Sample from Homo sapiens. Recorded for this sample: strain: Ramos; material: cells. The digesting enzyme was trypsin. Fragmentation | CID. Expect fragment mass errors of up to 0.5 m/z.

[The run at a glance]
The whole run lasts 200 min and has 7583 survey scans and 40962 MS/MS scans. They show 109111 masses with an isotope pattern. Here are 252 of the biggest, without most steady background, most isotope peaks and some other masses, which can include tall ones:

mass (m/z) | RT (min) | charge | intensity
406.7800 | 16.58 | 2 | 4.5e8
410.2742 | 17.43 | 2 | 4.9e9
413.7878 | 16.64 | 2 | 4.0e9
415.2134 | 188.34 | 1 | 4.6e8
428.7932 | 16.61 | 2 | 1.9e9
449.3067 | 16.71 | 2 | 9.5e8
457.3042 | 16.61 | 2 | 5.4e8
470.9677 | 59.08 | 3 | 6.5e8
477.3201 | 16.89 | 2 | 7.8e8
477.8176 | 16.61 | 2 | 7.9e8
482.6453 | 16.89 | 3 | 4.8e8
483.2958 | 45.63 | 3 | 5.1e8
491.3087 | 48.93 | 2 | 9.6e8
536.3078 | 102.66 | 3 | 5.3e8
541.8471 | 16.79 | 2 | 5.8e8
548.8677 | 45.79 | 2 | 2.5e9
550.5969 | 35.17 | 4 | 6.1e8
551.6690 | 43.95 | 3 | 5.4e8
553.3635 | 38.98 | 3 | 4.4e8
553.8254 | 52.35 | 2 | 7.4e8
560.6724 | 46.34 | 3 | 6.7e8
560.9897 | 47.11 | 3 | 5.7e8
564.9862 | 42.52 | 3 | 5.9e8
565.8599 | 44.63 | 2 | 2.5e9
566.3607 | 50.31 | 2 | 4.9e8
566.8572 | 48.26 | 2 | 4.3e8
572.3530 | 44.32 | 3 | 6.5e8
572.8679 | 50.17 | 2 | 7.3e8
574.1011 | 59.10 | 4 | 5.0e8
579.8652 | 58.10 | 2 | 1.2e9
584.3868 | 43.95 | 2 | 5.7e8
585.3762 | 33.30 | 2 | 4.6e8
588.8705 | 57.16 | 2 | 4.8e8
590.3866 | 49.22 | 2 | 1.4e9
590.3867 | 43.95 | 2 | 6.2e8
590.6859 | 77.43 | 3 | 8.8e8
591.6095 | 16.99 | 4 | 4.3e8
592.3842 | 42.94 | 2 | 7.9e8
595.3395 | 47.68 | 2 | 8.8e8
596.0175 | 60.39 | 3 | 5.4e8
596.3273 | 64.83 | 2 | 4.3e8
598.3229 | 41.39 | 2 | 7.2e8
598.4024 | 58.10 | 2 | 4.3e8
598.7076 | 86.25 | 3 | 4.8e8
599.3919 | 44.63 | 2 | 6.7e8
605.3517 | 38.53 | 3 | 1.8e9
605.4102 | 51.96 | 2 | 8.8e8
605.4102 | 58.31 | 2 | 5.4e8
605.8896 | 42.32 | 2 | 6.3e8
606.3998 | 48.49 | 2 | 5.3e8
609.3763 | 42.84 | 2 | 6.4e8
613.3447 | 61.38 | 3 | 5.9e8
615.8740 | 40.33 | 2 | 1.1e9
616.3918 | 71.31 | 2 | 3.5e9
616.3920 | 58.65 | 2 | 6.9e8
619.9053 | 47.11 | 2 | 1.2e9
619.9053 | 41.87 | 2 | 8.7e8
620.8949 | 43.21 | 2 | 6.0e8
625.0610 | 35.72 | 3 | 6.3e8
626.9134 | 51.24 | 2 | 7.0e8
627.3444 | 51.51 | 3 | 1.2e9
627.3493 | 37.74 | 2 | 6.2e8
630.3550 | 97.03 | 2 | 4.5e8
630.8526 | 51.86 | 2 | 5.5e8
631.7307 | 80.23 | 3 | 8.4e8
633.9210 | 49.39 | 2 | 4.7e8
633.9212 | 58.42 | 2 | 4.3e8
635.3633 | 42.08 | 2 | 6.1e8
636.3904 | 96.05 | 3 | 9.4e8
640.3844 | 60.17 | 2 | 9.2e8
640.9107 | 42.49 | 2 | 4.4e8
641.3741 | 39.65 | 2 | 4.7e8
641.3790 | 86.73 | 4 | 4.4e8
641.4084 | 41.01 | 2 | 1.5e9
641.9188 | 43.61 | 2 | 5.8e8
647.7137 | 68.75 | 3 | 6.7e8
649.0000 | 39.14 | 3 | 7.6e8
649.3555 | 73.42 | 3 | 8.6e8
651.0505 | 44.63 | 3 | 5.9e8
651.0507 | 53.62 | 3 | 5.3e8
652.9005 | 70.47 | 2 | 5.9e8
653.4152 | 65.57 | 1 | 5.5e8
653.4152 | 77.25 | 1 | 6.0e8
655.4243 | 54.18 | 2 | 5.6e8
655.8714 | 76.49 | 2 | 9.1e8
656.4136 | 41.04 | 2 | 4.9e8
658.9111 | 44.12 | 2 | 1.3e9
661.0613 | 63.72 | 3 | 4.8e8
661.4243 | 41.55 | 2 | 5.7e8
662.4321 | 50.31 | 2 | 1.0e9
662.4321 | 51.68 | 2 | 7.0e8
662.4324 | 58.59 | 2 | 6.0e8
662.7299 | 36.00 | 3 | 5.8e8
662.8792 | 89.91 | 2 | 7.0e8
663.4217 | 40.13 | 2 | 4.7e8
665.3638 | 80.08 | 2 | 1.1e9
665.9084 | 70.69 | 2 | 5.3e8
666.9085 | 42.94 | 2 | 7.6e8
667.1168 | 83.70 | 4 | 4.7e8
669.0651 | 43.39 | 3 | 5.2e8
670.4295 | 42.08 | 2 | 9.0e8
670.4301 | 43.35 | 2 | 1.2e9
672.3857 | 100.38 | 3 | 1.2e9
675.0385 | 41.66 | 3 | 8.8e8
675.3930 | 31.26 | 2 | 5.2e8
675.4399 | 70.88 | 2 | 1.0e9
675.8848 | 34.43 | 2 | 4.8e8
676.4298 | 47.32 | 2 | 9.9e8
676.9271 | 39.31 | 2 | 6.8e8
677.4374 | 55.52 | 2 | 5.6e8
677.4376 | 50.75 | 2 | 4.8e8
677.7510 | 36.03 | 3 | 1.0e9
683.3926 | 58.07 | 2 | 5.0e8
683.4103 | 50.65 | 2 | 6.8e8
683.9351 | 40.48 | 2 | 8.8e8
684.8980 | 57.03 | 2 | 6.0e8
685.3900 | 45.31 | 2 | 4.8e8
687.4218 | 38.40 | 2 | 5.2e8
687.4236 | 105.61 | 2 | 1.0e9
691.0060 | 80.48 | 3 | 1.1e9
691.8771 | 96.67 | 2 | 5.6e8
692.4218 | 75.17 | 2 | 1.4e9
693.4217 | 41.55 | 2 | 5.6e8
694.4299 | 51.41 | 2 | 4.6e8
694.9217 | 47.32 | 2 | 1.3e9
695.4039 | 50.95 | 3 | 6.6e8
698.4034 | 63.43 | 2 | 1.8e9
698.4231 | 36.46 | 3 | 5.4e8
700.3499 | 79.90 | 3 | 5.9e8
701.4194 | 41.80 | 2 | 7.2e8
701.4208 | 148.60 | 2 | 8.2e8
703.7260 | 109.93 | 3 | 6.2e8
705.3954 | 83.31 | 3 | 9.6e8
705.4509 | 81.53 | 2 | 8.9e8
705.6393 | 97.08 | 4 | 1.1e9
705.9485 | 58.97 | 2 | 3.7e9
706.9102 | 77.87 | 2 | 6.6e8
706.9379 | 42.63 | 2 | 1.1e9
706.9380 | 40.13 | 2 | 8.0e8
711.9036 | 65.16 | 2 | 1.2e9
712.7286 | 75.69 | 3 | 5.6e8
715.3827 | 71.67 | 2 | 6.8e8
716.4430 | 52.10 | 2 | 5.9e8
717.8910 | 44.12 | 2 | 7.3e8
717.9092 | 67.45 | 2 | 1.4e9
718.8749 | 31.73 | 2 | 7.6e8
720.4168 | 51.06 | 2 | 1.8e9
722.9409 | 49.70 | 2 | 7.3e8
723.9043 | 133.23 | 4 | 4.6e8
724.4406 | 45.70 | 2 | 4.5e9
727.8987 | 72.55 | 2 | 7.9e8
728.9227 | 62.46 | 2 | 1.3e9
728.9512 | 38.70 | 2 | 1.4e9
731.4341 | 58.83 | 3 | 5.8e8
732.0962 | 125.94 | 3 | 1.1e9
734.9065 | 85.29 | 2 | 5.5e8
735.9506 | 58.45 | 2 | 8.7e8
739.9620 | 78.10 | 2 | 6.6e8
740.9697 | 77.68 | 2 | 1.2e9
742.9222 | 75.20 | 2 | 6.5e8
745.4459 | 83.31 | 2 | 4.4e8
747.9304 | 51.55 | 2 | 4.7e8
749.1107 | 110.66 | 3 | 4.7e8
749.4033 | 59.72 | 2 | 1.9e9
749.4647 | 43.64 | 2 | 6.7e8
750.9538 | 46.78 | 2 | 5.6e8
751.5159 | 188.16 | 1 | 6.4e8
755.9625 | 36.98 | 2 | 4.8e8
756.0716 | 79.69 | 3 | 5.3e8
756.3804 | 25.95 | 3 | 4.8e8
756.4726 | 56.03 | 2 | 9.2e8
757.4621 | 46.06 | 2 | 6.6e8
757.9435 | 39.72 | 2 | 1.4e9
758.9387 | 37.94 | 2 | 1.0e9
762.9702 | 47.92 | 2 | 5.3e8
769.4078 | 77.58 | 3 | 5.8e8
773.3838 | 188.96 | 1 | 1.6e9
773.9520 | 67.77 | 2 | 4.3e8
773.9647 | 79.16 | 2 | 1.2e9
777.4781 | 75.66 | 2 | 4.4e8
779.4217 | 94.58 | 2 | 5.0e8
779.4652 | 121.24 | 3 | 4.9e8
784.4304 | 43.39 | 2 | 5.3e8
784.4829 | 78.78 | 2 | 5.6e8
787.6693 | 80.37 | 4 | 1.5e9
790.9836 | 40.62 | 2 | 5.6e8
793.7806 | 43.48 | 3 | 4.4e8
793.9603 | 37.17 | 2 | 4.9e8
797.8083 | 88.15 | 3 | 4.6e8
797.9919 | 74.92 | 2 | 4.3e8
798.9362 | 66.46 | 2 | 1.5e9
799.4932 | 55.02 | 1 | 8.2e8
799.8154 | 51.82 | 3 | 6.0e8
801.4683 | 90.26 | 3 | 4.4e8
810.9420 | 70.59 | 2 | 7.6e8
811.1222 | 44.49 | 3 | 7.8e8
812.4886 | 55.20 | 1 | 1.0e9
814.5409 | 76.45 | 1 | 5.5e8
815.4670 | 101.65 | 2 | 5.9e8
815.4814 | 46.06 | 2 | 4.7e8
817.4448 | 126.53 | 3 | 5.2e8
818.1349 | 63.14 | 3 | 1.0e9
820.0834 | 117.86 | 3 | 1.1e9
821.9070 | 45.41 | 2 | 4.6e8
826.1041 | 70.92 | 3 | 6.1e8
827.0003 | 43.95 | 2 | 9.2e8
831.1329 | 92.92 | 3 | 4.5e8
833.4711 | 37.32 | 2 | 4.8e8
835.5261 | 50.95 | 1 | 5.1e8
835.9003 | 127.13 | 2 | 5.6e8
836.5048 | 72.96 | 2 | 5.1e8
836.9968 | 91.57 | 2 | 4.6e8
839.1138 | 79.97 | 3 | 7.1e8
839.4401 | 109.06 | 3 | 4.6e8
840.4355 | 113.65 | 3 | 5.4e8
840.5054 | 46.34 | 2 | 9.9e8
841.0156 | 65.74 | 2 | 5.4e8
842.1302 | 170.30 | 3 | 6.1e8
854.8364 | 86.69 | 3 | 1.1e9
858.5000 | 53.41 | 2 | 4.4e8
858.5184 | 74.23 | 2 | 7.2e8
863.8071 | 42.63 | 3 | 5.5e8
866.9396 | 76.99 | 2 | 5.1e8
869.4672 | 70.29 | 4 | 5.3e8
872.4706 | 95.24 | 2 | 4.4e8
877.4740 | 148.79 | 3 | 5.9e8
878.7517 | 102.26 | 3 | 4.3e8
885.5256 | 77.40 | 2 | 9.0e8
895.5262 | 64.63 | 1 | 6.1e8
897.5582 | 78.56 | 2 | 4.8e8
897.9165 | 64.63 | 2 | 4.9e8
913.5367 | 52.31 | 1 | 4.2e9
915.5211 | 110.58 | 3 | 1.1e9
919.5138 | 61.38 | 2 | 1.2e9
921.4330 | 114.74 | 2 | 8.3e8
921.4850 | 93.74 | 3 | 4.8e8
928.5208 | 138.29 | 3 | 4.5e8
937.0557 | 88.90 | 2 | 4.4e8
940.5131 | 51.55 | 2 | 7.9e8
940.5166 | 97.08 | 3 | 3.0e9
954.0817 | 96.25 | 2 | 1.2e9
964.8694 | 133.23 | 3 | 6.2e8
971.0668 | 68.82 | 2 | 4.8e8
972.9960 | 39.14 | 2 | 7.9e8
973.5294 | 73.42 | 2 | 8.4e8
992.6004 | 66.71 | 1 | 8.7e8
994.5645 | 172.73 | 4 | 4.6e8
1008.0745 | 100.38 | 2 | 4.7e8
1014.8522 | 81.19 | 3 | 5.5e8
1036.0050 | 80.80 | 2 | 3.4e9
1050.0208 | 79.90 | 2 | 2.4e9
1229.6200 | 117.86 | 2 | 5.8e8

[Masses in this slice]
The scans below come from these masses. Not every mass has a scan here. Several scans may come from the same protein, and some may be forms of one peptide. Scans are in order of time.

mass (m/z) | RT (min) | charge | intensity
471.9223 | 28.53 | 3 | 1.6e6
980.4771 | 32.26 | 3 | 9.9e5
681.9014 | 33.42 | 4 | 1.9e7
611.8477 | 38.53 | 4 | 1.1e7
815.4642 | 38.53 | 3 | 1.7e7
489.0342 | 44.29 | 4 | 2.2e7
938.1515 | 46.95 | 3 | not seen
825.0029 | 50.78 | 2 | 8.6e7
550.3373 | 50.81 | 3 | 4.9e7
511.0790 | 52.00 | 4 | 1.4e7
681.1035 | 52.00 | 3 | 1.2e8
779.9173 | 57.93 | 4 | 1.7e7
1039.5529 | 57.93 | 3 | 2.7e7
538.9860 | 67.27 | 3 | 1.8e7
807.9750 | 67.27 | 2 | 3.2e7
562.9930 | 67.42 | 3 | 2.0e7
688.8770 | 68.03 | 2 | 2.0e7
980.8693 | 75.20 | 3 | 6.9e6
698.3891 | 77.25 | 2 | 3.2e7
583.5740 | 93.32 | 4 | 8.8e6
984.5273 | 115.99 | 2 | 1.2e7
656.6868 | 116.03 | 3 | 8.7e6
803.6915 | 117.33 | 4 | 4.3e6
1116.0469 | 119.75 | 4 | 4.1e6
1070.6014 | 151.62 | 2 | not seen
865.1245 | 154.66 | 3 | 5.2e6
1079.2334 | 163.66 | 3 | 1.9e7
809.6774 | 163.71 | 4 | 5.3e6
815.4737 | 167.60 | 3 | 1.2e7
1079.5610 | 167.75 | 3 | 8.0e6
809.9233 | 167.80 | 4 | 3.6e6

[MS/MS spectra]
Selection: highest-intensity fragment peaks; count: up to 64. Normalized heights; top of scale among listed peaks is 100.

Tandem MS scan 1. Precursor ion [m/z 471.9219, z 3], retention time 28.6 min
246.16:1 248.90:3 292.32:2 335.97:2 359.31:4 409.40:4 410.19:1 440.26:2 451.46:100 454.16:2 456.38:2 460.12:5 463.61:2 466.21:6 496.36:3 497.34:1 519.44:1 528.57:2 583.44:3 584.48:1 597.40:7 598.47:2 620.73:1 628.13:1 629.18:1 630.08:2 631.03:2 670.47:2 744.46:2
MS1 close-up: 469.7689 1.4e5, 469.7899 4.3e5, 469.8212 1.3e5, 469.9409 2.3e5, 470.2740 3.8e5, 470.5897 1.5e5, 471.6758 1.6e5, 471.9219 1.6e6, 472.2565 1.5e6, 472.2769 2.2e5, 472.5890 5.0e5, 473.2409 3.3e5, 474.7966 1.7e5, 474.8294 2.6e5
Assignments: 359.31 is y3 +IAR, 496.36 is y4 +H, 248.90 is y4^2, 583.44 is y5 +S, 670.47 is y6 +S, 409.40 is y7^2 +F, 597.40 is b2 +[+304.2071]-YE, 466.21 is precursor-H2O^3, 497.34 is y4 iso1, 584.48 is y5 iso1, 598.47 is b2 iso1
Sequences that fit:
- [+304.2071]-YEFSSHIAR | 0.99
Source protein: Zinc finger protein Aiolos (IKZF3, Q9UKT9)

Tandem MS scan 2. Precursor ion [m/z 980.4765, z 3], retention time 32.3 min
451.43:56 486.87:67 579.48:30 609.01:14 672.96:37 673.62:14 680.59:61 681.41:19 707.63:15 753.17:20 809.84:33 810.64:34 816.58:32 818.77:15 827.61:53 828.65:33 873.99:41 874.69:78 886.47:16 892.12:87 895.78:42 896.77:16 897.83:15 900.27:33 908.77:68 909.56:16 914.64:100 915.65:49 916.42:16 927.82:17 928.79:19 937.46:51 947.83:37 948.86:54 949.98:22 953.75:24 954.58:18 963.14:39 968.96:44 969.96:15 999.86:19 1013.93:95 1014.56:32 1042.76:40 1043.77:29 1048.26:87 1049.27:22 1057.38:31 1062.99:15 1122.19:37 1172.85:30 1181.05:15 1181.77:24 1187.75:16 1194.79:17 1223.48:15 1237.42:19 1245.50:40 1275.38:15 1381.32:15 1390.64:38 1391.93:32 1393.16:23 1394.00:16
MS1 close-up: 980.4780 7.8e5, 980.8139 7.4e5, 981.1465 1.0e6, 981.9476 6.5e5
Assignments: 451.43 is y1 +K[+304.2071], 579.48 is y2 +Q, 680.59 is y3 +T, 827.61 is y4 +F, 914.64 is y5 +S, 1042.76 is y7 +GA, 1062.99 is y15^2, 816.58 is b5, 486.87 is b6^2 +R, 609.01 is b8^2 +PF, 672.96 is b9^2 +Q, 753.17 is b10^2 +C[+57.0215], 809.84 is b11^2 +N, 873.99 is b12^2 +Q, 1013.93 is b15^2 +C[+47.9847]GA, 1057.38 is b16^2 +S, 1181.05 is b18^2 +FT, 1245.50 is b19^2 +Q, 681.41 is y3 iso1, 828.65 is y4 iso1, 915.65 is y5 iso1, 1043.77 is y7 iso1
Sequences that fit:
- [+304.2071]-SHTGERPFQC[+57.0215]NQC[+47.9847]GASFTQK[+304.2071] | 0.85
- something else | 0.15
Source protein: Zinc finger protein Aiolos (IKZF3, Q9UKT9) (or a close relative)

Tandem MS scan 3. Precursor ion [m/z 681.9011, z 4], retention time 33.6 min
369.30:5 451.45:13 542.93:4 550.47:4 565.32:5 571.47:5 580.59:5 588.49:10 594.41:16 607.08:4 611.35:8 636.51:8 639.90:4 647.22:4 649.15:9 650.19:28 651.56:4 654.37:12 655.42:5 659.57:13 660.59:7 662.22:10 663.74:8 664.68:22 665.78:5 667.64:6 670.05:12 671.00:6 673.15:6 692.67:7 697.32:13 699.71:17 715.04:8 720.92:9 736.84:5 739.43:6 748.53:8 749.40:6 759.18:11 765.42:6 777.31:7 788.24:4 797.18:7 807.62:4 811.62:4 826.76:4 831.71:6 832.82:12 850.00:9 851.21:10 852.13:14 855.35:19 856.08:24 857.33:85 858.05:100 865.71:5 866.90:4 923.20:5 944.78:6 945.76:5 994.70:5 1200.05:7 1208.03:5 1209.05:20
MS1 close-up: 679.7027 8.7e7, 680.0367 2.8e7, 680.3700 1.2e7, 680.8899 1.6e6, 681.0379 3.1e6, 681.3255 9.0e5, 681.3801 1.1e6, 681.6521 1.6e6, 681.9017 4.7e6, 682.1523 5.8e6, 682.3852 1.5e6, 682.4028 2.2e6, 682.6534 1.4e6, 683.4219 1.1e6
Assignments: 451.45 is y1 +K[+304.2071], 565.32 is y2 +N, 636.51 is y3 +A, 765.42 is y4 +E, 994.70 is y12^2, 664.68 is b6^2, 611.35 is b8^3 +AK[+304.2071], 654.37 is b9^3 +E, 697.32 is b10^3 +E, 720.92 is b11^3 +A, 699.71 is y7^2 or b7^2
Sequences that fit:
- [+304.2071]-K[+304.2071]FAEQDAK[+304.2071]EEANK[+304.2071] | 0.99
Source protein: Peptidyl-prolyl cis-trans isomerase FKBP5 (FKBP5, Q13451)

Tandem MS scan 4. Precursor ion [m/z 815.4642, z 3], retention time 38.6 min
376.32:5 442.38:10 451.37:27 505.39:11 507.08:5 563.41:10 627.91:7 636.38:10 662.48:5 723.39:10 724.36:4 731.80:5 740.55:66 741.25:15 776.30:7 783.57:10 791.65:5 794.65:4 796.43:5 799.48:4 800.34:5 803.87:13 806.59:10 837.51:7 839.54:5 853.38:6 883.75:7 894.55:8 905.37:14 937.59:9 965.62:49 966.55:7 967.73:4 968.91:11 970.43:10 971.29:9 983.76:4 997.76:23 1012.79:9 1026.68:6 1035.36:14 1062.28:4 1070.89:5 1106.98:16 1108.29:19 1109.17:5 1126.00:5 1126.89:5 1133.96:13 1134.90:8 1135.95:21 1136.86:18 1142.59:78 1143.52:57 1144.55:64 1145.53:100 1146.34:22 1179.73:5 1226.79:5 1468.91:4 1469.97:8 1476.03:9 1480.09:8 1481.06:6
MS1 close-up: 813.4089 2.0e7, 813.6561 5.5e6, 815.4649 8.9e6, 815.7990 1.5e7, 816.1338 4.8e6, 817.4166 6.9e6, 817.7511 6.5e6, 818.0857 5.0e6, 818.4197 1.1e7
Assignments: 451.37 is y1 +K[+304.2071], 883.75 is y2 +K[+304.2071], 442.38 is y2^2, 1012.79 is y3 +E, 507.08 is y3^2, 1126.00 is y4 +L, 563.41 is y4^2, 627.91 is y5^2 +E, 1480.09 is y7 +PQ, 740.55 is y7^2, 776.30 is y8^2 +A, 905.37 is y11^2 +SNG, 970.43 is y12^2 +M, 1035.36 is y13^2 +E, 376.32 is b1 +[+304.2071]-A, 505.39 is b2 +E, 636.38 is b3 +M, 723.39 is b4 +S, 837.51 is b5 +N, 894.55 is b6 +G, 965.62 is b7 +A, 997.76 is b13^2, 724.36 is b4 iso1, 966.55 is b7 iso1, 1481.06 is y7 iso1
Sequences that fit:
- [+304.2071]-AEMSNGAPQELEK[+304.2071]K[+304.2071] | 0.99
Source protein: Zinc finger protein Aiolos (IKZF3, Q9UKT9)

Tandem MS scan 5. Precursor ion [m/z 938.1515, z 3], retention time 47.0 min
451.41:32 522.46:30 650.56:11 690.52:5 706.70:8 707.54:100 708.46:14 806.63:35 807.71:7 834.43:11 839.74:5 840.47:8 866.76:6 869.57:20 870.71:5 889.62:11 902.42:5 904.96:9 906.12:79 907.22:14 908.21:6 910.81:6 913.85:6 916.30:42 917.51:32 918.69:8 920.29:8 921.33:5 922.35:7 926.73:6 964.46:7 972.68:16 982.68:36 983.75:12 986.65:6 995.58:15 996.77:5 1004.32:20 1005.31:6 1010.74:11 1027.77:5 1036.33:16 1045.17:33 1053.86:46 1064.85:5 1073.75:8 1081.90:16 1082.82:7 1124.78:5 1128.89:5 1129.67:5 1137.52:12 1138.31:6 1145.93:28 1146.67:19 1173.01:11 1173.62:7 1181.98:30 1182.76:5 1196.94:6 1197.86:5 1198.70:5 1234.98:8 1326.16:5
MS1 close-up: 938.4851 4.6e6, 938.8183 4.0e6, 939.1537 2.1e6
Assignments: 451.41 is y1 +K[+304.2071], 522.46 is y2 +A, 650.56 is y3 +Q, 707.54 is y4 +G, 806.63 is y5 +V, 834.43 is y12^2, 916.30 is y13^2 +Y, 972.68 is y14^2 +I, 1234.98 is y19^2, 904.96 is y21^3 +SR, 869.57 is b8, 982.68 is b9 +I, 866.76 is b15^2, 1004.32 is b17^2 +FQ, 1053.86 is b18^2 +V, 1181.98 is b21^2 +GQA, 690.52 is y4-NH3, 1081.90 is y7 or b19^2, 708.46 is y4 iso1, 807.71 is y5 iso1, 870.71 is b8 iso1, 983.75 is b9 iso1
Sequences that fit:
- TSRPENAIIYNNNEDFQVGQAK[+304.2071] | 0.99
Source protein: Transketolase (TKT, P29401)

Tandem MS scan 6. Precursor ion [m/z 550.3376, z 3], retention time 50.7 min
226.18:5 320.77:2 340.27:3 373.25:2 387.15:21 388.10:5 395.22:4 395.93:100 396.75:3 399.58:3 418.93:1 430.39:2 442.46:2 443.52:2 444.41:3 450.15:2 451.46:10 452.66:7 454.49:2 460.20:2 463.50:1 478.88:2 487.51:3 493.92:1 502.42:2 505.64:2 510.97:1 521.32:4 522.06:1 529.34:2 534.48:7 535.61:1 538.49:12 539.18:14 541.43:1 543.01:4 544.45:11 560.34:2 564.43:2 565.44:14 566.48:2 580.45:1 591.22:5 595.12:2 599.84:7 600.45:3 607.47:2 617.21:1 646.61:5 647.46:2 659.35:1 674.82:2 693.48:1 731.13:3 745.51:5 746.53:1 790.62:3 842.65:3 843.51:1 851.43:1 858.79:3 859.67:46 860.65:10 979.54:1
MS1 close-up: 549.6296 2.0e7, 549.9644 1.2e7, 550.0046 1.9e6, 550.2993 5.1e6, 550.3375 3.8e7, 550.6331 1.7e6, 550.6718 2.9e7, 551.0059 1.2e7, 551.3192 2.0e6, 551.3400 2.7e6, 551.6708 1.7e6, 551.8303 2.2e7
Assignments: 451.46 is y1 +K[+304.2071], 565.44 is y2 +N, 790.62 is y4 +PQ, 395.93 is y4^2, 502.42 is y6^2 +VN, 646.61 is b3 +[+304.2071]-VLE, 745.51 is b4 +V, 859.67 is b5 +N, 543.01 is b7^2 +PQ, 842.65 is b5-NH3, 544.45 is precursor-H2O^3, 566.48 is y2 iso1, 647.46 is b3 iso1, 746.53 is b4 iso1, 843.51 is b5-NH3 iso1, 860.65 is b5 iso1
Sequences that fit:
- [+304.2071]-VLEVNPQNK[+304.2071] | 0.99
Source protein: Peptidyl-prolyl cis-trans isomerase FKBP5 (FKBP5, Q13451)

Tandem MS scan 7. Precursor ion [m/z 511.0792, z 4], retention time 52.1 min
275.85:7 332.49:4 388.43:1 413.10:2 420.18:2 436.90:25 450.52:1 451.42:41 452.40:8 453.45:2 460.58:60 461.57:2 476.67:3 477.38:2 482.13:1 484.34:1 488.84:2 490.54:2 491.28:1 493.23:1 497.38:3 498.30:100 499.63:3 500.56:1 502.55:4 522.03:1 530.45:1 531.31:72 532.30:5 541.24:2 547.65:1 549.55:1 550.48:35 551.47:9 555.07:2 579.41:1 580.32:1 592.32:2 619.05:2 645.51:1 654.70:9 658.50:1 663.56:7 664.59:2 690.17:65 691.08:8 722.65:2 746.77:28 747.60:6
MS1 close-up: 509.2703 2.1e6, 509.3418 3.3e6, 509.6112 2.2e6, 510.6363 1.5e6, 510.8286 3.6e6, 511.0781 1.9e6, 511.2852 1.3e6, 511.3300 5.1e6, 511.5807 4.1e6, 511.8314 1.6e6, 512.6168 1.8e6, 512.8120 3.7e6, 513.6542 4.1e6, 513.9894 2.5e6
Assignments: 451.42 is y1 +K[+304.2071], 550.48 is y2 +V, 275.85 is y2^2, 663.56 is y3 +I, 332.49 is y3^2, 490.54 is b3^2 +[+304.2071]-EK[+304.2071]L, 619.05 is b5^2 +EQ, 654.70 is b6^2 +A, 690.17 is b7^2 +A, 746.77 is b8^2 +I, 452.40 is y1 iso1, 551.47 is y2 iso1, 664.59 is y3 iso1
Sequences that fit:
- [+304.2071]-EK[+304.2071]LEQAAIVK[+304.2071] | 0.99
Source protein: Peptidyl-prolyl cis-trans isomerase FKBP5 (FKBP5, Q13451)

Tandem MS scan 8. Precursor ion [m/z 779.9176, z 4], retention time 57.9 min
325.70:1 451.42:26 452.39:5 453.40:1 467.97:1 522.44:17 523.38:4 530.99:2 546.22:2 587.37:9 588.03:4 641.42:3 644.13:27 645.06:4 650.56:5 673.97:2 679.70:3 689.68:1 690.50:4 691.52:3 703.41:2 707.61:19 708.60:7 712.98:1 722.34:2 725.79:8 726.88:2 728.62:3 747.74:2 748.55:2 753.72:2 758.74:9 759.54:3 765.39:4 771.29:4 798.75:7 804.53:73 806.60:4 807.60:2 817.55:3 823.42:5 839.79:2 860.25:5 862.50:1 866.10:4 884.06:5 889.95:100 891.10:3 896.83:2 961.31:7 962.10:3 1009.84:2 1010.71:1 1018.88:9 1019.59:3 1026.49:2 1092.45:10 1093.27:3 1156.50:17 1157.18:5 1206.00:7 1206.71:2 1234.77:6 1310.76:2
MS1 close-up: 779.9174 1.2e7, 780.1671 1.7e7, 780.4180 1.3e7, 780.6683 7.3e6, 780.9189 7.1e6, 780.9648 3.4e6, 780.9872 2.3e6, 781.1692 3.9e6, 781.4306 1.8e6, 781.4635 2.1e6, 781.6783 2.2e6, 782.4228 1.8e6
Compared with scan 5, the neutral mass is about 304.21 Da heavier. Shared peaks include that scan's y1, y2, y3, y4 and y5. Moved by the same mass, divided by the ion's charge: that scan's b15^2 to 1018.88, b17^2 to 1156.50.
Assignments: 451.42 is y1 +K[+304.2071], 522.44 is y2 +A, 650.56 is y3 +Q, 707.61 is y4 +G, 806.60 is y5 +V, 587.37 is b8^2, 644.13 is b9^2 +I, 725.79 is b10^2 +Y, 839.79 is b12^2 +NN, 896.83 is b13^2 +N, 961.31 is b14^2 +E, 1018.88 is b15^2 +D, 1092.45 is b16^2 +F, 1156.50 is b17^2 +Q, 690.50 is y4-NH3, 728.62 is b4-H2O, 452.39 is y1 iso1, 523.38 is y2 iso1, 708.60 is y4 iso1, 807.60 is y5 iso1
Sequences that fit:
- [+304.2071]-TSRPENAIIYNNNEDFQVGQAK[+304.2071] | 0.99
Source protein: Transketolase (TKT, P29401)

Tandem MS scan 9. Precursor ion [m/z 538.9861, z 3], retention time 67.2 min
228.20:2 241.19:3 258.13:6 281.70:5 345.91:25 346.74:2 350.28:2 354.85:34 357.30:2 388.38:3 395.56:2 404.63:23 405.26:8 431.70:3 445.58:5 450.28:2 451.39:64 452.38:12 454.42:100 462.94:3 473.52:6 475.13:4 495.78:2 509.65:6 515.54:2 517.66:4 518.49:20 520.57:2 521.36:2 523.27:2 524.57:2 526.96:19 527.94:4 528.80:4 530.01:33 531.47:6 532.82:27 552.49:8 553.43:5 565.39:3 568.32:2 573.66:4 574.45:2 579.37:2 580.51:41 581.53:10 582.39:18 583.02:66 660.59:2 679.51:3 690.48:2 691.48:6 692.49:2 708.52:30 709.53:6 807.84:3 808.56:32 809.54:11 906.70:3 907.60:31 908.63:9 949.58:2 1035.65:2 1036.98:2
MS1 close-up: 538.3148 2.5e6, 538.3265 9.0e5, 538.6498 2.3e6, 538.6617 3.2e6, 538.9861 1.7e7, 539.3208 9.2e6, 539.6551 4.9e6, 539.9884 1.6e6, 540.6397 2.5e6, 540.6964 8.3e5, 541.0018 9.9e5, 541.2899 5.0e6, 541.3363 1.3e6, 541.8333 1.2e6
Assignments: 451.39 is y1 +K[+304.2071], 580.51 is y2 +E, 708.52 is y3 +Q, 354.85 is y3^2, 565.39 is b2 +[+304.2071]-LF, 679.51 is b3 +N, 808.56 is b4 +E, 907.60 is b5 +V, 454.42 is b5^2, 1035.65 is b6 +Q, 518.49 is b6^2, 583.02 is b7^2 +E, 691.48 is y3-NH3, 404.63 is y4^2 or b4^2, 452.38 is y1 iso1, 581.53 is y2 iso1, 692.49 is y3-NH3 iso1, 709.53 is y3 iso1, 809.54 is b4 iso1, 908.63 is b5 iso1
Sequences that fit:
- [+304.2071]-LFNEVQEK[+304.2071] | 0.90
Source protein: RNA cytidine acetyltransferase (NAT10, Q9H0A0)

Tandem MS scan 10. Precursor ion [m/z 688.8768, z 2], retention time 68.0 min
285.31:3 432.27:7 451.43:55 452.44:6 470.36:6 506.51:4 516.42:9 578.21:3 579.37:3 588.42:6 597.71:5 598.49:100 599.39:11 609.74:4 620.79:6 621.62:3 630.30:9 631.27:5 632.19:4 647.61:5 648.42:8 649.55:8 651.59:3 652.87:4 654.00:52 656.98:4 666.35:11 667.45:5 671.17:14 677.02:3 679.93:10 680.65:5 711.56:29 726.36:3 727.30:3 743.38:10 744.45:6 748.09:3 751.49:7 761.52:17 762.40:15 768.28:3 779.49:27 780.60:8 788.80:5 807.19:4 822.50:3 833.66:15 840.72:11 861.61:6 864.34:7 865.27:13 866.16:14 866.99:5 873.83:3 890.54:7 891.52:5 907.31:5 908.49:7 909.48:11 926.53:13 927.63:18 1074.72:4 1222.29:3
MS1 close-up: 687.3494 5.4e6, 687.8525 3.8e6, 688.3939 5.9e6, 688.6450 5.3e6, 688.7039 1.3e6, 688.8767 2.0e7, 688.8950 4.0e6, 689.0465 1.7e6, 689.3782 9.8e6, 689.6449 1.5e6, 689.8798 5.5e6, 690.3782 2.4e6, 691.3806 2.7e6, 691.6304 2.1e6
Assignments: 451.43 is y1 +K[+304.2071], 598.49 is y2 +F, 711.56 is y3 +I, 840.72 is y4 +E, 927.63 is y5 +S, 1074.72 is y6 +F, 588.42 is y7^2 +T, 666.35 is b6, 779.49 is b7 +I, 926.53 is b8 +F, 822.50 is y4-H2O, 285.31 is b3-H2O, 432.27 is b4-H2O, 648.42 is b6-H2O, 761.52 is b7-H2O, 908.49 is b8-H2O, 909.48 is b8-NH3, 751.49 is a7, 679.93 is precursor-H2O^2, 452.44 is y1 iso1, 599.39 is y2 iso1, 667.45 is b6 iso1, 780.60 is b7 iso1
Sequences that fit:
- NSTFSEIFK[+304.2071] | 0.99
Source protein: Transketolase (TKT, P29401)

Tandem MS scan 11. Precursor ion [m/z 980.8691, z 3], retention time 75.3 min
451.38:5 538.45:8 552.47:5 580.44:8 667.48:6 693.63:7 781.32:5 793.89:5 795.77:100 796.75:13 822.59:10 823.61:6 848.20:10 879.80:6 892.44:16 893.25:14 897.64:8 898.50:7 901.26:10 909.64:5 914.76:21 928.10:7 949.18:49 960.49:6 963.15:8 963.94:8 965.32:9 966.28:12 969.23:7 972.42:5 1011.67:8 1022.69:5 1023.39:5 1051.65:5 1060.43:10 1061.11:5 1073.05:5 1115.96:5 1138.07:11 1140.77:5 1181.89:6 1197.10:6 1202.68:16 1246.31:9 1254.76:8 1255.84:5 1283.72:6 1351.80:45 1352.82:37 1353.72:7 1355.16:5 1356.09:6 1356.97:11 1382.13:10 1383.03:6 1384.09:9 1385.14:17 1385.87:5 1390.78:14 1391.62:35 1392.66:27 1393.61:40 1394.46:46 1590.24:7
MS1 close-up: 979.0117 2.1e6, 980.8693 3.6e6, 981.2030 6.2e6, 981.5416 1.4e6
Assignments: 451.38 is y1 +K[+304.2071], 538.45 is y2 +S, 667.48 is y3 +E, 897.64 is y5 +TE, 1011.67 is y6 +N, 1140.77 is y7 +E, 1351.80 is y9 +PN, 966.28 is y11^2 +FK[+304.2071], 1060.43 is y13^2 +ST, 580.44 is b3 +[+304.2071]-AGF, 693.63 is b4 +I, 822.59 is b5 +E, 909.64 is b6 +S, 795.77 is b9^2 +TFK[+304.2071], 901.26 is b11^2 +PN, 1022.69 is b13^2 +EN, 1138.07 is b15^2 +TE, 552.47 is a3, 823.61 is b5 iso1, 1352.82 is y9 iso1
Sequences that fit:
- [+304.2071]-AGFIESTFK[+304.2071]PNENTEESK[+304.2071] | 0.99
Source protein: Eukaryotic translation initiation factor 2-alpha kinase 3 (EIF2AK3, Q9NZJ5)

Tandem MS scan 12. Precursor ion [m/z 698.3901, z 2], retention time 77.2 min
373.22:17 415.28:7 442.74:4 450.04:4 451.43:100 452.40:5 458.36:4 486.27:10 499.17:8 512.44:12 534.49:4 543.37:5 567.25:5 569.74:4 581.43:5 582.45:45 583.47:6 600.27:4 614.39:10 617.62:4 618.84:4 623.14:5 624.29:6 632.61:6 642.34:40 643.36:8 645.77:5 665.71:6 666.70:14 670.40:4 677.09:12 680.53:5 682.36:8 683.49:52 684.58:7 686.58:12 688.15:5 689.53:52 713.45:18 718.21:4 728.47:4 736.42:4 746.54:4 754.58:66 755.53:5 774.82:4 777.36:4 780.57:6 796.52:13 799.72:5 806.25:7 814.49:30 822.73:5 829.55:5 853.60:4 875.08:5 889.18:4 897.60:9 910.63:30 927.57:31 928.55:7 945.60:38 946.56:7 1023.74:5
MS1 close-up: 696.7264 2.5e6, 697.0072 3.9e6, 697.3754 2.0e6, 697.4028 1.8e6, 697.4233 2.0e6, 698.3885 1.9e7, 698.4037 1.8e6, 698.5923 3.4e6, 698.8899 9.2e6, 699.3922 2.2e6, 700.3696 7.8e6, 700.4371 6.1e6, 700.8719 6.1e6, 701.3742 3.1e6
Assignments: 451.43 is y1 +K[+304.2071], 582.45 is y2 +M, 683.49 is y3 +T, 754.58 is y4 +A, 853.60 is y5 +V, 910.63 is y6 +G, 1023.74 is y7 +I, 512.44 is y7^2, 373.22 is b3 +AWD, 486.27 is b4 +I, 543.37 is b5 +G, 642.34 is b6 +V, 713.45 is b7 +A, 814.49 is b8 +T, 945.60 is b9 +M, 796.52 is b8-H2O, 927.57 is b9-H2O, 458.36 is a4, 614.39 is a6, 689.53 is precursor-H2O^2, 452.40 is y1 iso1, 583.47 is y2 iso1, 643.36 is b6 iso1, 684.58 is y3 iso1, 755.53 is y4 iso1, 928.55 is b9-H2O iso1, 946.56 is b9 iso1
Sequences that fit:
- AWDIGVATMK[+304.2071] | 0.99
Source protein: Peptidyl-prolyl cis-trans isomerase FKBP5 (FKBP5, Q13451)

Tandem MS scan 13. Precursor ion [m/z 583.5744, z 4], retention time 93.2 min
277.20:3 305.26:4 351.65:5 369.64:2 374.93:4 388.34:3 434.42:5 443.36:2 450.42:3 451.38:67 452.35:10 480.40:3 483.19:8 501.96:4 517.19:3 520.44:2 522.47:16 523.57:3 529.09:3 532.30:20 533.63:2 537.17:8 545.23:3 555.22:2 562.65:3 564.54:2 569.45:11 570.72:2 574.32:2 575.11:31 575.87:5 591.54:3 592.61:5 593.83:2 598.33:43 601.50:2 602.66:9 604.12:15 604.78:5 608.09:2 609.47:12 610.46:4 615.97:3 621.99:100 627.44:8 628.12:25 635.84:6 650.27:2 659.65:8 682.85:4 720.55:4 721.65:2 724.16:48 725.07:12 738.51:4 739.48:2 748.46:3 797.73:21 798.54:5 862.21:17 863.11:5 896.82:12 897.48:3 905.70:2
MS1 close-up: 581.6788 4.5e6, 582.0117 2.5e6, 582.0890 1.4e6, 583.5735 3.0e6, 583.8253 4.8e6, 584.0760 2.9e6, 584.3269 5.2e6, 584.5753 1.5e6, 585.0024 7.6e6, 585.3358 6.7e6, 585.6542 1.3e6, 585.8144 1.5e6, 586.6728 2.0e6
Assignments: 451.38 is y1 +K[+304.2071], 522.47 is y2 +A, 609.47 is y3 +S, 738.51 is y4 +E, 602.66 is b8^2, 659.65 is b9^2 +N, 724.16 is b10^2 +E, 797.73 is b11^2 +F, 862.21 is b12^2 +E, 905.70 is b13^2 +S, 452.35 is y1 iso1, 523.57 is y2 iso1, 610.46 is y3 iso1, 739.48 is y4 iso1
Sequences that fit:
- [+304.2071]-RGEAQLLMNEFESAK[+304.2071] | 0.99
Source protein: Peptidyl-prolyl cis-trans isomerase FKBP5 (FKBP5, Q13451)

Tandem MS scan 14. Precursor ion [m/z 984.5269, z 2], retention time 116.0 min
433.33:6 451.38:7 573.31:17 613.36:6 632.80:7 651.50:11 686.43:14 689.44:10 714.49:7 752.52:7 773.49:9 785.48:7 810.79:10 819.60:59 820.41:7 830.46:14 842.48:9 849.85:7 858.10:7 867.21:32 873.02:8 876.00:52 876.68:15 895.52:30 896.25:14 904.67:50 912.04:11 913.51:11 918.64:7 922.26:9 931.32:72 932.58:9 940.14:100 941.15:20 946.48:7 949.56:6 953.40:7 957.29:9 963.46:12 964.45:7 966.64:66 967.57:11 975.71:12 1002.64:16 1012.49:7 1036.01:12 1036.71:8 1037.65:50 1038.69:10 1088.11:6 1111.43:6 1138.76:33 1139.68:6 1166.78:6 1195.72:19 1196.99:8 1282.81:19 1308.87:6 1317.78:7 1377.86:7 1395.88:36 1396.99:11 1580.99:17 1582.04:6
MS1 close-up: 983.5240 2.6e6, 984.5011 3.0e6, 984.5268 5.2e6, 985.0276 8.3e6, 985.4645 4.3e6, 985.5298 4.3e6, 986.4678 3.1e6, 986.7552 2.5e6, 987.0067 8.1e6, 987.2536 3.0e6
Assignments: 573.31 is y7, 686.43 is y8 +L, 773.49 is y9 +S, 830.46 is y10 +G, 931.32 is y11 +T, 1002.64 is y12 +A, 1317.78 is y15 +TDV, 433.33 is b1 +[+304.2071]-Q, 651.50 is b3 +AF, 752.52 is b4 +T, 966.64 is b6 +DV, 1037.65 is b7 +A, 1138.76 is b8 +T, 1195.72 is b9 +G, 1282.81 is b10 +S, 1395.88 is b11 +L, 1580.99 is b13 +GQ, 913.51 is y11-H2O, 949.56 is b6-NH3, 1377.86 is b11-H2O, 975.71 is precursor-H2O^2, 967.57 is b6 iso1, 1038.69 is b7 iso1, 1139.68 is b8 iso1, 1396.99 is b11 iso1, 1582.04 is b13 iso1
Sequences that fit:
- [+304.2071]-QAFTDVATGSLGQGLGAA | 0.99
Source protein: Transketolase (TKT, P29401)

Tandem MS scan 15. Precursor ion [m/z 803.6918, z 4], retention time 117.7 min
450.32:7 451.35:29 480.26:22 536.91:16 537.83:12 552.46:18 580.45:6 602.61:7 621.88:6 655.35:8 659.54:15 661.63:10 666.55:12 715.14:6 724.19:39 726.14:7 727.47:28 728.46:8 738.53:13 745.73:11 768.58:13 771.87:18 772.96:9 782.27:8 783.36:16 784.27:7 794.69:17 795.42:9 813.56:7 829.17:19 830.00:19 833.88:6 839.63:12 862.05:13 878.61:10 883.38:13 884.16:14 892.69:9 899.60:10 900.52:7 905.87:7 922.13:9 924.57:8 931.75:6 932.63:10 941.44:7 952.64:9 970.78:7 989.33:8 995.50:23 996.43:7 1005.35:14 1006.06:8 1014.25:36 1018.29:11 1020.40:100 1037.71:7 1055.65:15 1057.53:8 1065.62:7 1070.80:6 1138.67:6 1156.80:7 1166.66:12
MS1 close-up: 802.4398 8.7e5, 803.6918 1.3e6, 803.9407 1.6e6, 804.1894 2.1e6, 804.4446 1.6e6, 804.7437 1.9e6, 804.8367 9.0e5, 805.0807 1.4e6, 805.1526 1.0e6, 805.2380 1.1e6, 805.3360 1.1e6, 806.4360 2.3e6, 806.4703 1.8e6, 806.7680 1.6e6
Relative to scan 13, the neutral mass is about 880.47 Da heavier. Shared peaks include that scan's b9^2, b10^2, b12^2 and y1.
Assignments: 451.35 is y1 +K[+304.2071], 580.45 is y2 +E, 727.47 is y3 +F, 899.60 is y5 +GD, 450.32 is y5^2, 666.55 is y6^2 +K[+304.2071], 883.38 is y10^2, 1005.35 is y12^2 +NE, 1070.80 is y13^2 +M, 480.26 is b6^2, 536.91 is b7^2 +L, 659.54 is b9^2 +MN, 724.19 is b10^2 +E, 862.05 is b12^2 +FE, 1055.65 is b7-NH3, 728.46 is y3 iso1, 900.52 is y5 iso1
Sequences that fit:
- [+304.2071]-RGEAQLLMNEFESAK[+304.2071]GDFEK[+304.2071] | 0.99
Source protein: Peptidyl-prolyl cis-trans isomerase FKBP5 (FKBP5, Q13451)

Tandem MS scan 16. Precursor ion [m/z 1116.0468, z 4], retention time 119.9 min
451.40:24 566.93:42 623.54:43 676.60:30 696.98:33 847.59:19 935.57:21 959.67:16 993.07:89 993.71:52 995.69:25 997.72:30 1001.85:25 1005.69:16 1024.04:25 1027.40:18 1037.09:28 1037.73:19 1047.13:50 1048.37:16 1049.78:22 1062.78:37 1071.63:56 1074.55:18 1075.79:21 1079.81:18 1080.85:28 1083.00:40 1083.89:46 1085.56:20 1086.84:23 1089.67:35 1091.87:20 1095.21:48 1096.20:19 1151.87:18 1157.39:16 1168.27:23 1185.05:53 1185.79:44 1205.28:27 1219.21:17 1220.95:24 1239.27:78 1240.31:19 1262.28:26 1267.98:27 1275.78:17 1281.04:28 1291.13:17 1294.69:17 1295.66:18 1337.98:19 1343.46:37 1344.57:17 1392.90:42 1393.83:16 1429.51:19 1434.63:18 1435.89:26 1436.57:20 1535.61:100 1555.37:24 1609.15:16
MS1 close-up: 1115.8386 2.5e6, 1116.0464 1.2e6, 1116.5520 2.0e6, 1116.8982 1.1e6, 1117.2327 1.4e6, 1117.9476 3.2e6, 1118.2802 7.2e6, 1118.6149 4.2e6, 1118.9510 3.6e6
Assignments: 451.40 is y1 +K[+304.2071], 993.07 is y14^2, 1185.05 is y18^2, 1343.46 is y21^2 +GC[+57.0215]V, 1429.51 is y23^2 +TA, 1535.61 is y25^2 +PD, 1024.04 is y25^3, 1609.15 is y26^2 +F, 566.93 is b7^2, 623.54 is b8^2 +L, 1392.90 is b9 +F, 696.98 is b9^2, 997.72 is b15^2, 1047.13 is b16^2 +V, 1239.27 is b20^2, 995.69 is b24^3, 1393.83 is b9 iso1
Sequences that fit:
- [+304.2071]-AVEFHEDLFPDTAGC[+57.0215]VPATDPHSWWAGDNQQVQK[+304.2071] | 0.90
Source protein: Coronin-7 (CORO7, P57737)

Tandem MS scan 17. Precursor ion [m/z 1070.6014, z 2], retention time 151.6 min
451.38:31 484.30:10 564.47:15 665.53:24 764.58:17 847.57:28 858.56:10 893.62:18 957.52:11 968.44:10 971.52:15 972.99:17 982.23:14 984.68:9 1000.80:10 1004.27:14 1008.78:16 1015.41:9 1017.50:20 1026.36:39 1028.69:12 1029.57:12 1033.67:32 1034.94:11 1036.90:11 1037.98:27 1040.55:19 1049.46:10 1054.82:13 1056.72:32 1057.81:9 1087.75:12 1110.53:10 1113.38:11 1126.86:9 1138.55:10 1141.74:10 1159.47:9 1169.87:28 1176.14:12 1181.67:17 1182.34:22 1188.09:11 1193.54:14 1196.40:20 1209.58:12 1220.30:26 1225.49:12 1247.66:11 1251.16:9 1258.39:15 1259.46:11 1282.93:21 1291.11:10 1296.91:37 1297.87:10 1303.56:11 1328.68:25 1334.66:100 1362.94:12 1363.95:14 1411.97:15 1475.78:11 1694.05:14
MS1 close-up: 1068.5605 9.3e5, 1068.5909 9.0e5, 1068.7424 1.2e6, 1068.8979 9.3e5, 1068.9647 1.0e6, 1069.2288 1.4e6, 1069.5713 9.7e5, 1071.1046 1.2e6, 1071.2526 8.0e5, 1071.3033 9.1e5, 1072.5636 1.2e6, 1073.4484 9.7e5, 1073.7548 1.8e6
Assignments: 451.38 is y1 +K[+304.2071], 564.47 is y2 +L, 665.53 is y3 +T, 764.58 is y4 +V, 893.62 is y5 +E, 1056.72 is y6 +Y, 1169.87 is y7 +I, 1282.93 is y8 +L, 1411.97 is y9 +E, 1694.05 is y12 +PNA, 847.57 is y12^2, 858.56 is b8, 971.52 is b9 +L, 1247.66 is b11 +IY, 1475.78 is b13 +EV, 1057.81 is y6 iso1
Sequences that fit:
- FGIEPNAELIYEVTLK[+304.2071] | 0.99
Source protein: Peptidyl-prolyl cis-trans isomerase FKBP5 (FKBP5, Q13451)

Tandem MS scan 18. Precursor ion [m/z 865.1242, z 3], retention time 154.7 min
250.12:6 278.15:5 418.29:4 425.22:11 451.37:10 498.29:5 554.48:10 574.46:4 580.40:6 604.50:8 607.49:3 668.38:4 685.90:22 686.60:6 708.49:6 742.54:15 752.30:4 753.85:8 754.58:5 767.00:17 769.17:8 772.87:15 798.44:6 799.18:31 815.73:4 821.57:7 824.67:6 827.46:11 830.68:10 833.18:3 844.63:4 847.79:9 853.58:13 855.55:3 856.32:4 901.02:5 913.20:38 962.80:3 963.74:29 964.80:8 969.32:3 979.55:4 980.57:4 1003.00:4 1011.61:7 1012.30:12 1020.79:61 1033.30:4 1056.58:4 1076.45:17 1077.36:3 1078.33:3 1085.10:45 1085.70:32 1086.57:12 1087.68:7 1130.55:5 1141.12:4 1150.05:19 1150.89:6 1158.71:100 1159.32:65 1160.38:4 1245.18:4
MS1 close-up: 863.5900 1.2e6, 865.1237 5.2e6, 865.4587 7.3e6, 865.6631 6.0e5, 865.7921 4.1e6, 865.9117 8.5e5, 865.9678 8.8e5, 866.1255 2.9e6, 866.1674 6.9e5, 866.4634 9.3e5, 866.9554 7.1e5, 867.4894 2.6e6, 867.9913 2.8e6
Assignments: 451.37 is y1 +K[+304.2071], 607.49 is y2 +R, 604.50 is b9^2, 799.18 is b12^2 +EFL, 827.46 is b13^2 +G, 979.55 is y6-H2O, 742.54 is y10^2 or b11^2
Sequences that fit:
- [+304.2071]-DGNGTVDFPEFLGMMARK[+304.2071] | 0.55
- something else | 0.45
Source protein: Calmodulin-like protein 3 (CALML3, P27482), if the peptide is right

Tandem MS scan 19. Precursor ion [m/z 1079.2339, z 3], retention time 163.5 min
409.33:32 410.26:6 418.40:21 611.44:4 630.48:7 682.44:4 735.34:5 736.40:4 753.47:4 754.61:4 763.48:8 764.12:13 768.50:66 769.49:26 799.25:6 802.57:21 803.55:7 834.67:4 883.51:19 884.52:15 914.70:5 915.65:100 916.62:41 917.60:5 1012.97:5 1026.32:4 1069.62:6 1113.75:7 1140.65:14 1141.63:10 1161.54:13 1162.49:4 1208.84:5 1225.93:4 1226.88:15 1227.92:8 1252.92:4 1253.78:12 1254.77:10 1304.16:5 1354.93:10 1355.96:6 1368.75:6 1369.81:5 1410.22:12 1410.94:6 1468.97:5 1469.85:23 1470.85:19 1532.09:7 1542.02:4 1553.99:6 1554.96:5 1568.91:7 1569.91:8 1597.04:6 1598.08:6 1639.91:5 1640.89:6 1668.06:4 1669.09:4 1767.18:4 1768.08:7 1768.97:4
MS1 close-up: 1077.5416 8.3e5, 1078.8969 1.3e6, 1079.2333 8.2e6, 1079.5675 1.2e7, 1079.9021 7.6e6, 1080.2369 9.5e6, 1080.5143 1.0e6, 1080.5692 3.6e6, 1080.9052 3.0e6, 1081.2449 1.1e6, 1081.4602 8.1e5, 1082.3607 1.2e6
Assignments: 409.33 is y3 +PHR, 768.50 is y6 +PFD, 883.51 is y7 +D, 1069.62 is y8 +W, 1140.65 is y9 +A, 1253.78 is y10 +L, 1368.75 is y11 +D, 1469.85 is y12 +T, 1568.91 is y13 +V, 1639.91 is y14 +A, 1768.08 is y16 +GA, 1161.54 is y21^2, 418.40 is b1 +[+304.2071]-L, 630.48 is b3 +PD, 802.57 is b5 +TA, 915.65 is b6 +L, 1113.75 is b8 +PT, 1226.88 is b9 +L, 1354.93 is b10 +Q, 1468.97 is b11 +N, 763.48 is b12^2 +G, 1597.04 is b13 +A, 799.25 is b13^2, 1668.06 is b14 +A, 834.67 is b14^2, 1767.18 is b15 +V, 1225.93 is b21-H2O^2, 410.26 is y3 iso1, 769.49 is y6 iso1, 803.55 is b5 iso1, 916.62 is b6 iso1, 1141.63 is y9 iso1, 1227.92 is b9 iso1, 1254.77 is y10 iso1, 1355.96 is b10 iso1, 1369.81 is y11 iso1, 1470.85 is y12 iso1, 1569.91 is y13 iso1, 1598.08 is b13 iso1, 1640.89 is y14 iso1, 1669.09 is b14 iso1, 1768.97 is y16 iso1
Sequences that fit:
- [+304.2071]-LPDTALPTLQNGAAVTDLAWDPFDPHR | 0.99
Source protein: Coronin-7 (CORO7, P57737)

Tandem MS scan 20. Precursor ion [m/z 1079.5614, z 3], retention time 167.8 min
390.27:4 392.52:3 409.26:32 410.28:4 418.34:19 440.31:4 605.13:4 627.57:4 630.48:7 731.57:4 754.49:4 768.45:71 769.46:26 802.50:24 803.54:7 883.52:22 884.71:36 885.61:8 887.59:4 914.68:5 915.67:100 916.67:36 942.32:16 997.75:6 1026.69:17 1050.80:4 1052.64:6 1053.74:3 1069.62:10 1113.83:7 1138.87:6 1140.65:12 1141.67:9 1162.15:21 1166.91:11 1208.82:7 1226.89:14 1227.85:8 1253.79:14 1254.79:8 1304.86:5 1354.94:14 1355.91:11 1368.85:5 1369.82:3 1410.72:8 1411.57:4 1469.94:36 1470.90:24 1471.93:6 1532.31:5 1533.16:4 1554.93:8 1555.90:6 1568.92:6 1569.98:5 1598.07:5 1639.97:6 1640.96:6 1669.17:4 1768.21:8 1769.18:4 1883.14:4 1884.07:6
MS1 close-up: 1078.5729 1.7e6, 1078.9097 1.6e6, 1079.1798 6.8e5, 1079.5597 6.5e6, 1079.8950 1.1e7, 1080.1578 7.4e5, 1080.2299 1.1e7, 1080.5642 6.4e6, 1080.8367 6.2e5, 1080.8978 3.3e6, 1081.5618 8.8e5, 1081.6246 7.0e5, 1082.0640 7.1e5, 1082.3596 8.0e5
Compared with scan 19, the neutral mass is about 0.98 Da heavier. Shared peaks include scan 19's y3, y6, y7, y8, y9, y11, y13 and y14.
Assignments: 409.26 is y3 +PHR, 768.45 is y6 +PFD, 883.52 is y7 +D, 1069.62 is y8 +W, 1140.65 is y9 +A, 627.57 is y10^2 +L, 1368.85 is y11 +D, 1568.92 is y13 +VT, 1639.97 is y14 +A, 942.32 is y17^2 +N[+0.9840]GA, 418.34 is b1 +[+304.2071]-L, 630.48 is b3 +PD, 731.57 is b4 +T, 802.50 is b5 +A, 915.67 is b6 +L, 1113.83 is b8 +PT, 1226.89 is b9 +L, 1354.94 is b10 +Q, 1469.94 is b11 +N[+0.9840], 1598.07 is b13 +GA, 1669.17 is b14 +A, 1768.21 is b15 +V, 1052.64 is y8-NH3, 1208.82 is b9-H2O, 884.71 is y16^2 or b15^2, 1253.79 is y10 or y23^2, 410.28 is y3 iso1, 769.46 is y6 iso1, 803.54 is b5 iso1, 916.67 is b6 iso1, 1141.67 is y9 iso1, 1227.85 is b9 iso1, 1355.91 is b10 iso1, 1369.82 is y11 iso1, 1470.90 is b11 iso1, 1569.98 is y13 iso1, 1769.18 is b15 iso1
Sequences that fit:
- [+304.2071]-LPDTALPTLQN[+0.9840]GAAVTDLAWDPFDPHR | 0.90
Source protein: Coronin-7 (CORO7, P57737)

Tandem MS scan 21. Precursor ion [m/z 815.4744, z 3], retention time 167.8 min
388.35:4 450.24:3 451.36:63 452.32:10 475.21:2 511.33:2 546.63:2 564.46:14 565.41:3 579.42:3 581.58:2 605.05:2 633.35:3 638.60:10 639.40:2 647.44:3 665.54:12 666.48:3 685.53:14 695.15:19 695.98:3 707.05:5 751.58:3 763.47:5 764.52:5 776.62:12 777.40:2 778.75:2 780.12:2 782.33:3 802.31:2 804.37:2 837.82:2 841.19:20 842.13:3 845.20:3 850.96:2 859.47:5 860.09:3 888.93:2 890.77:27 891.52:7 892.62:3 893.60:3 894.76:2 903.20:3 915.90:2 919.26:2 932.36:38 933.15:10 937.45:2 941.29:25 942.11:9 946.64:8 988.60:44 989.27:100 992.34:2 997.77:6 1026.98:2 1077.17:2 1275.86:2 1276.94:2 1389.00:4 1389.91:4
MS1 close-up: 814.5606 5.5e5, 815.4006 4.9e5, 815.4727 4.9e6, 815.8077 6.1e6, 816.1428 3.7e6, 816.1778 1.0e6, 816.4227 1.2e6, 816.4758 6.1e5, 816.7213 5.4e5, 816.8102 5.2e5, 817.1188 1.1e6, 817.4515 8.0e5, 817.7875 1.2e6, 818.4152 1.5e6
Against scan 17, the neutral mass is about 304.21 Da heavier. The peaks in common include scan 17's y1, y2 and y3. Moved by the same mass: that scan's b9 to 1275.86.
Assignments: 451.36 is y1 +K[+304.2071], 564.46 is y2 +L, 665.54 is y3 +T, 751.58 is b4, 1275.86 is b9, 638.60 is b9^2, 695.15 is b10^2 +I, 776.62 is b11^2 +Y, 841.19 is b12^2 +E, 890.77 is b13^2 +V, 941.29 is b14^2 +T, 647.44 is y3-H2O, 932.36 is b14-H2O^2, 565.41 is y2 iso1, 666.48 is y3 iso1
Sequences that fit:
- [+304.2071]-FGIEPNAELIYEVTLK[+304.2071] | 0.98
Source protein: Peptidyl-prolyl cis-trans isomerase FKBP5 (FKBP5, Q13451)

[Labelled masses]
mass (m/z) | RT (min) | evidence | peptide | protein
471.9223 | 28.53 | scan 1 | [+304.2071]-YEFSSHIAR | IKZF3
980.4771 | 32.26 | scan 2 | [+304.2071]-SHTGERPFQC[+57.0215]NQC[+47.9847]GASFTQK[+304.2071] | IKZF3 (or a close relative)
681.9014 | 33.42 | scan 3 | [+304.2071]-K[+304.2071]FAEQDAK[+304.2071]EEANK[+304.2071] | FKBP5
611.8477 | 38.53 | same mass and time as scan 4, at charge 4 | [+304.2071]-AEMSNGAPQELEK[+304.2071]K[+304.2071] | IKZF3
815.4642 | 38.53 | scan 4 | [+304.2071]-AEMSNGAPQELEK[+304.2071]K[+304.2071] | IKZF3
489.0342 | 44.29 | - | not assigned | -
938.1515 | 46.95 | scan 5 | TSRPENAIIYNNNEDFQVGQAK[+304.2071] | TKT
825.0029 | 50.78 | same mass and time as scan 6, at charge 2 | [+304.2071]-VLEVNPQNK[+304.2071] | FKBP5
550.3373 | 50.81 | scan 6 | [+304.2071]-VLEVNPQNK[+304.2071] | FKBP5
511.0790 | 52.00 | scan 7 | [+304.2071]-EK[+304.2071]LEQAAIVK[+304.2071] | FKBP5
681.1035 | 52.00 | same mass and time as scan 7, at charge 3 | [+304.2071]-EK[+304.2071]LEQAAIVK[+304.2071] | FKBP5
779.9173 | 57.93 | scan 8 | [+304.2071]-TSRPENAIIYNNNEDFQVGQAK[+304.2071] | TKT
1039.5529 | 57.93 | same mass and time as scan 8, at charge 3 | [+304.2071]-TSRPENAIIYNNNEDFQVGQAK[+304.2071] | TKT
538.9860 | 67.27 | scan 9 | [+304.2071]-LFNEVQEK[+304.2071] | NAT10
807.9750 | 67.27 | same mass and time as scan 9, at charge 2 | [+304.2071]-LFNEVQEK[+304.2071] | NAT10
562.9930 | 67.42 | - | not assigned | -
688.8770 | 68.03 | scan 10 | NSTFSEIFK[+304.2071] | TKT
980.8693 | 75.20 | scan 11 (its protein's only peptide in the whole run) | [+304.2071]-AGFIESTFK[+304.2071]PNENTEESK[+304.2071] | EIF2AK3 (rests on one peptide)
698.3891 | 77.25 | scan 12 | AWDIGVATMK[+304.2071] | FKBP5
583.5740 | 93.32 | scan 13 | [+304.2071]-RGEAQLLMNEFESAK[+304.2071] | FKBP5
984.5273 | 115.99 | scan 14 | [+304.2071]-QAFTDVATGSLGQGLGAA | TKT
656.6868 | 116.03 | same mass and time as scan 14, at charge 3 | [+304.2071]-QAFTDVATGSLGQGLGAA | TKT
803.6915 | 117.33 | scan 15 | [+304.2071]-RGEAQLLMNEFESAK[+304.2071]GDFEK[+304.2071] | FKBP5
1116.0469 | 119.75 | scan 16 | [+304.2071]-AVEFHEDLFPDTAGC[+57.0215]VPATDPHSWWAGDNQQVQK[+304.2071] | CORO7
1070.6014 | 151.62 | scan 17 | FGIEPNAELIYEVTLK[+304.2071] | FKBP5
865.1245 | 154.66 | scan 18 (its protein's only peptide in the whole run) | [+304.2071]-DGNGTVDFPEFLGMMARK[+304.2071] (uncertain) | CALML3, if the peptide is right (rests on one peptide)
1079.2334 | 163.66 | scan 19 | [+304.2071]-LPDTALPTLQNGAAVTDLAWDPFDPHR | CORO7
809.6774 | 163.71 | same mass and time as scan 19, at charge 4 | [+304.2071]-LPDTALPTLQNGAAVTDLAWDPFDPHR | CORO7
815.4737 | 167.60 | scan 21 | [+304.2071]-FGIEPNAELIYEVTLK[+304.2071] | FKBP5
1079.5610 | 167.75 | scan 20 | [+304.2071]-LPDTALPTLQN[+0.9840]GAAVTDLAWDPFDPHR | CORO7
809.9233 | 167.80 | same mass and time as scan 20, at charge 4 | [+304.2071]-LPDTALPTLQN[+0.9840]GAAVTDLAWDPFDPHR | CORO7

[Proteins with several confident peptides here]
- Scans 1, 2 and 4: 3 peptides of Zinc finger protein Aiolos (IKZF3, Q9UKT9). These scans cover residues 139-158, 349-362 and 493-501 of its 509 residues. 1 of the peptides could also come from a close relative.
- Scans 3, 6, 7, 12, 13, 15, 17 and 21: 7 peptides of Peptidyl-prolyl cis-trans isomerase FKBP5 (FKBP5, Q13451). These scans cover residues 89-98, 233-248, 263-272, 357-385 and 415-427 of its 457 residues.
- Scans 5, 8, 10 and 14: 3 peptides of Transketolase (TKT, P29401). These scans cover residues 115-132, 344-352 and 472-493 of its 623 residues.
- Scans 16, 19 and 20: 2 peptides of Coronin-7 (CORO7, P57737). These scans cover residues 349-382 and 533-559 of its 925 residues.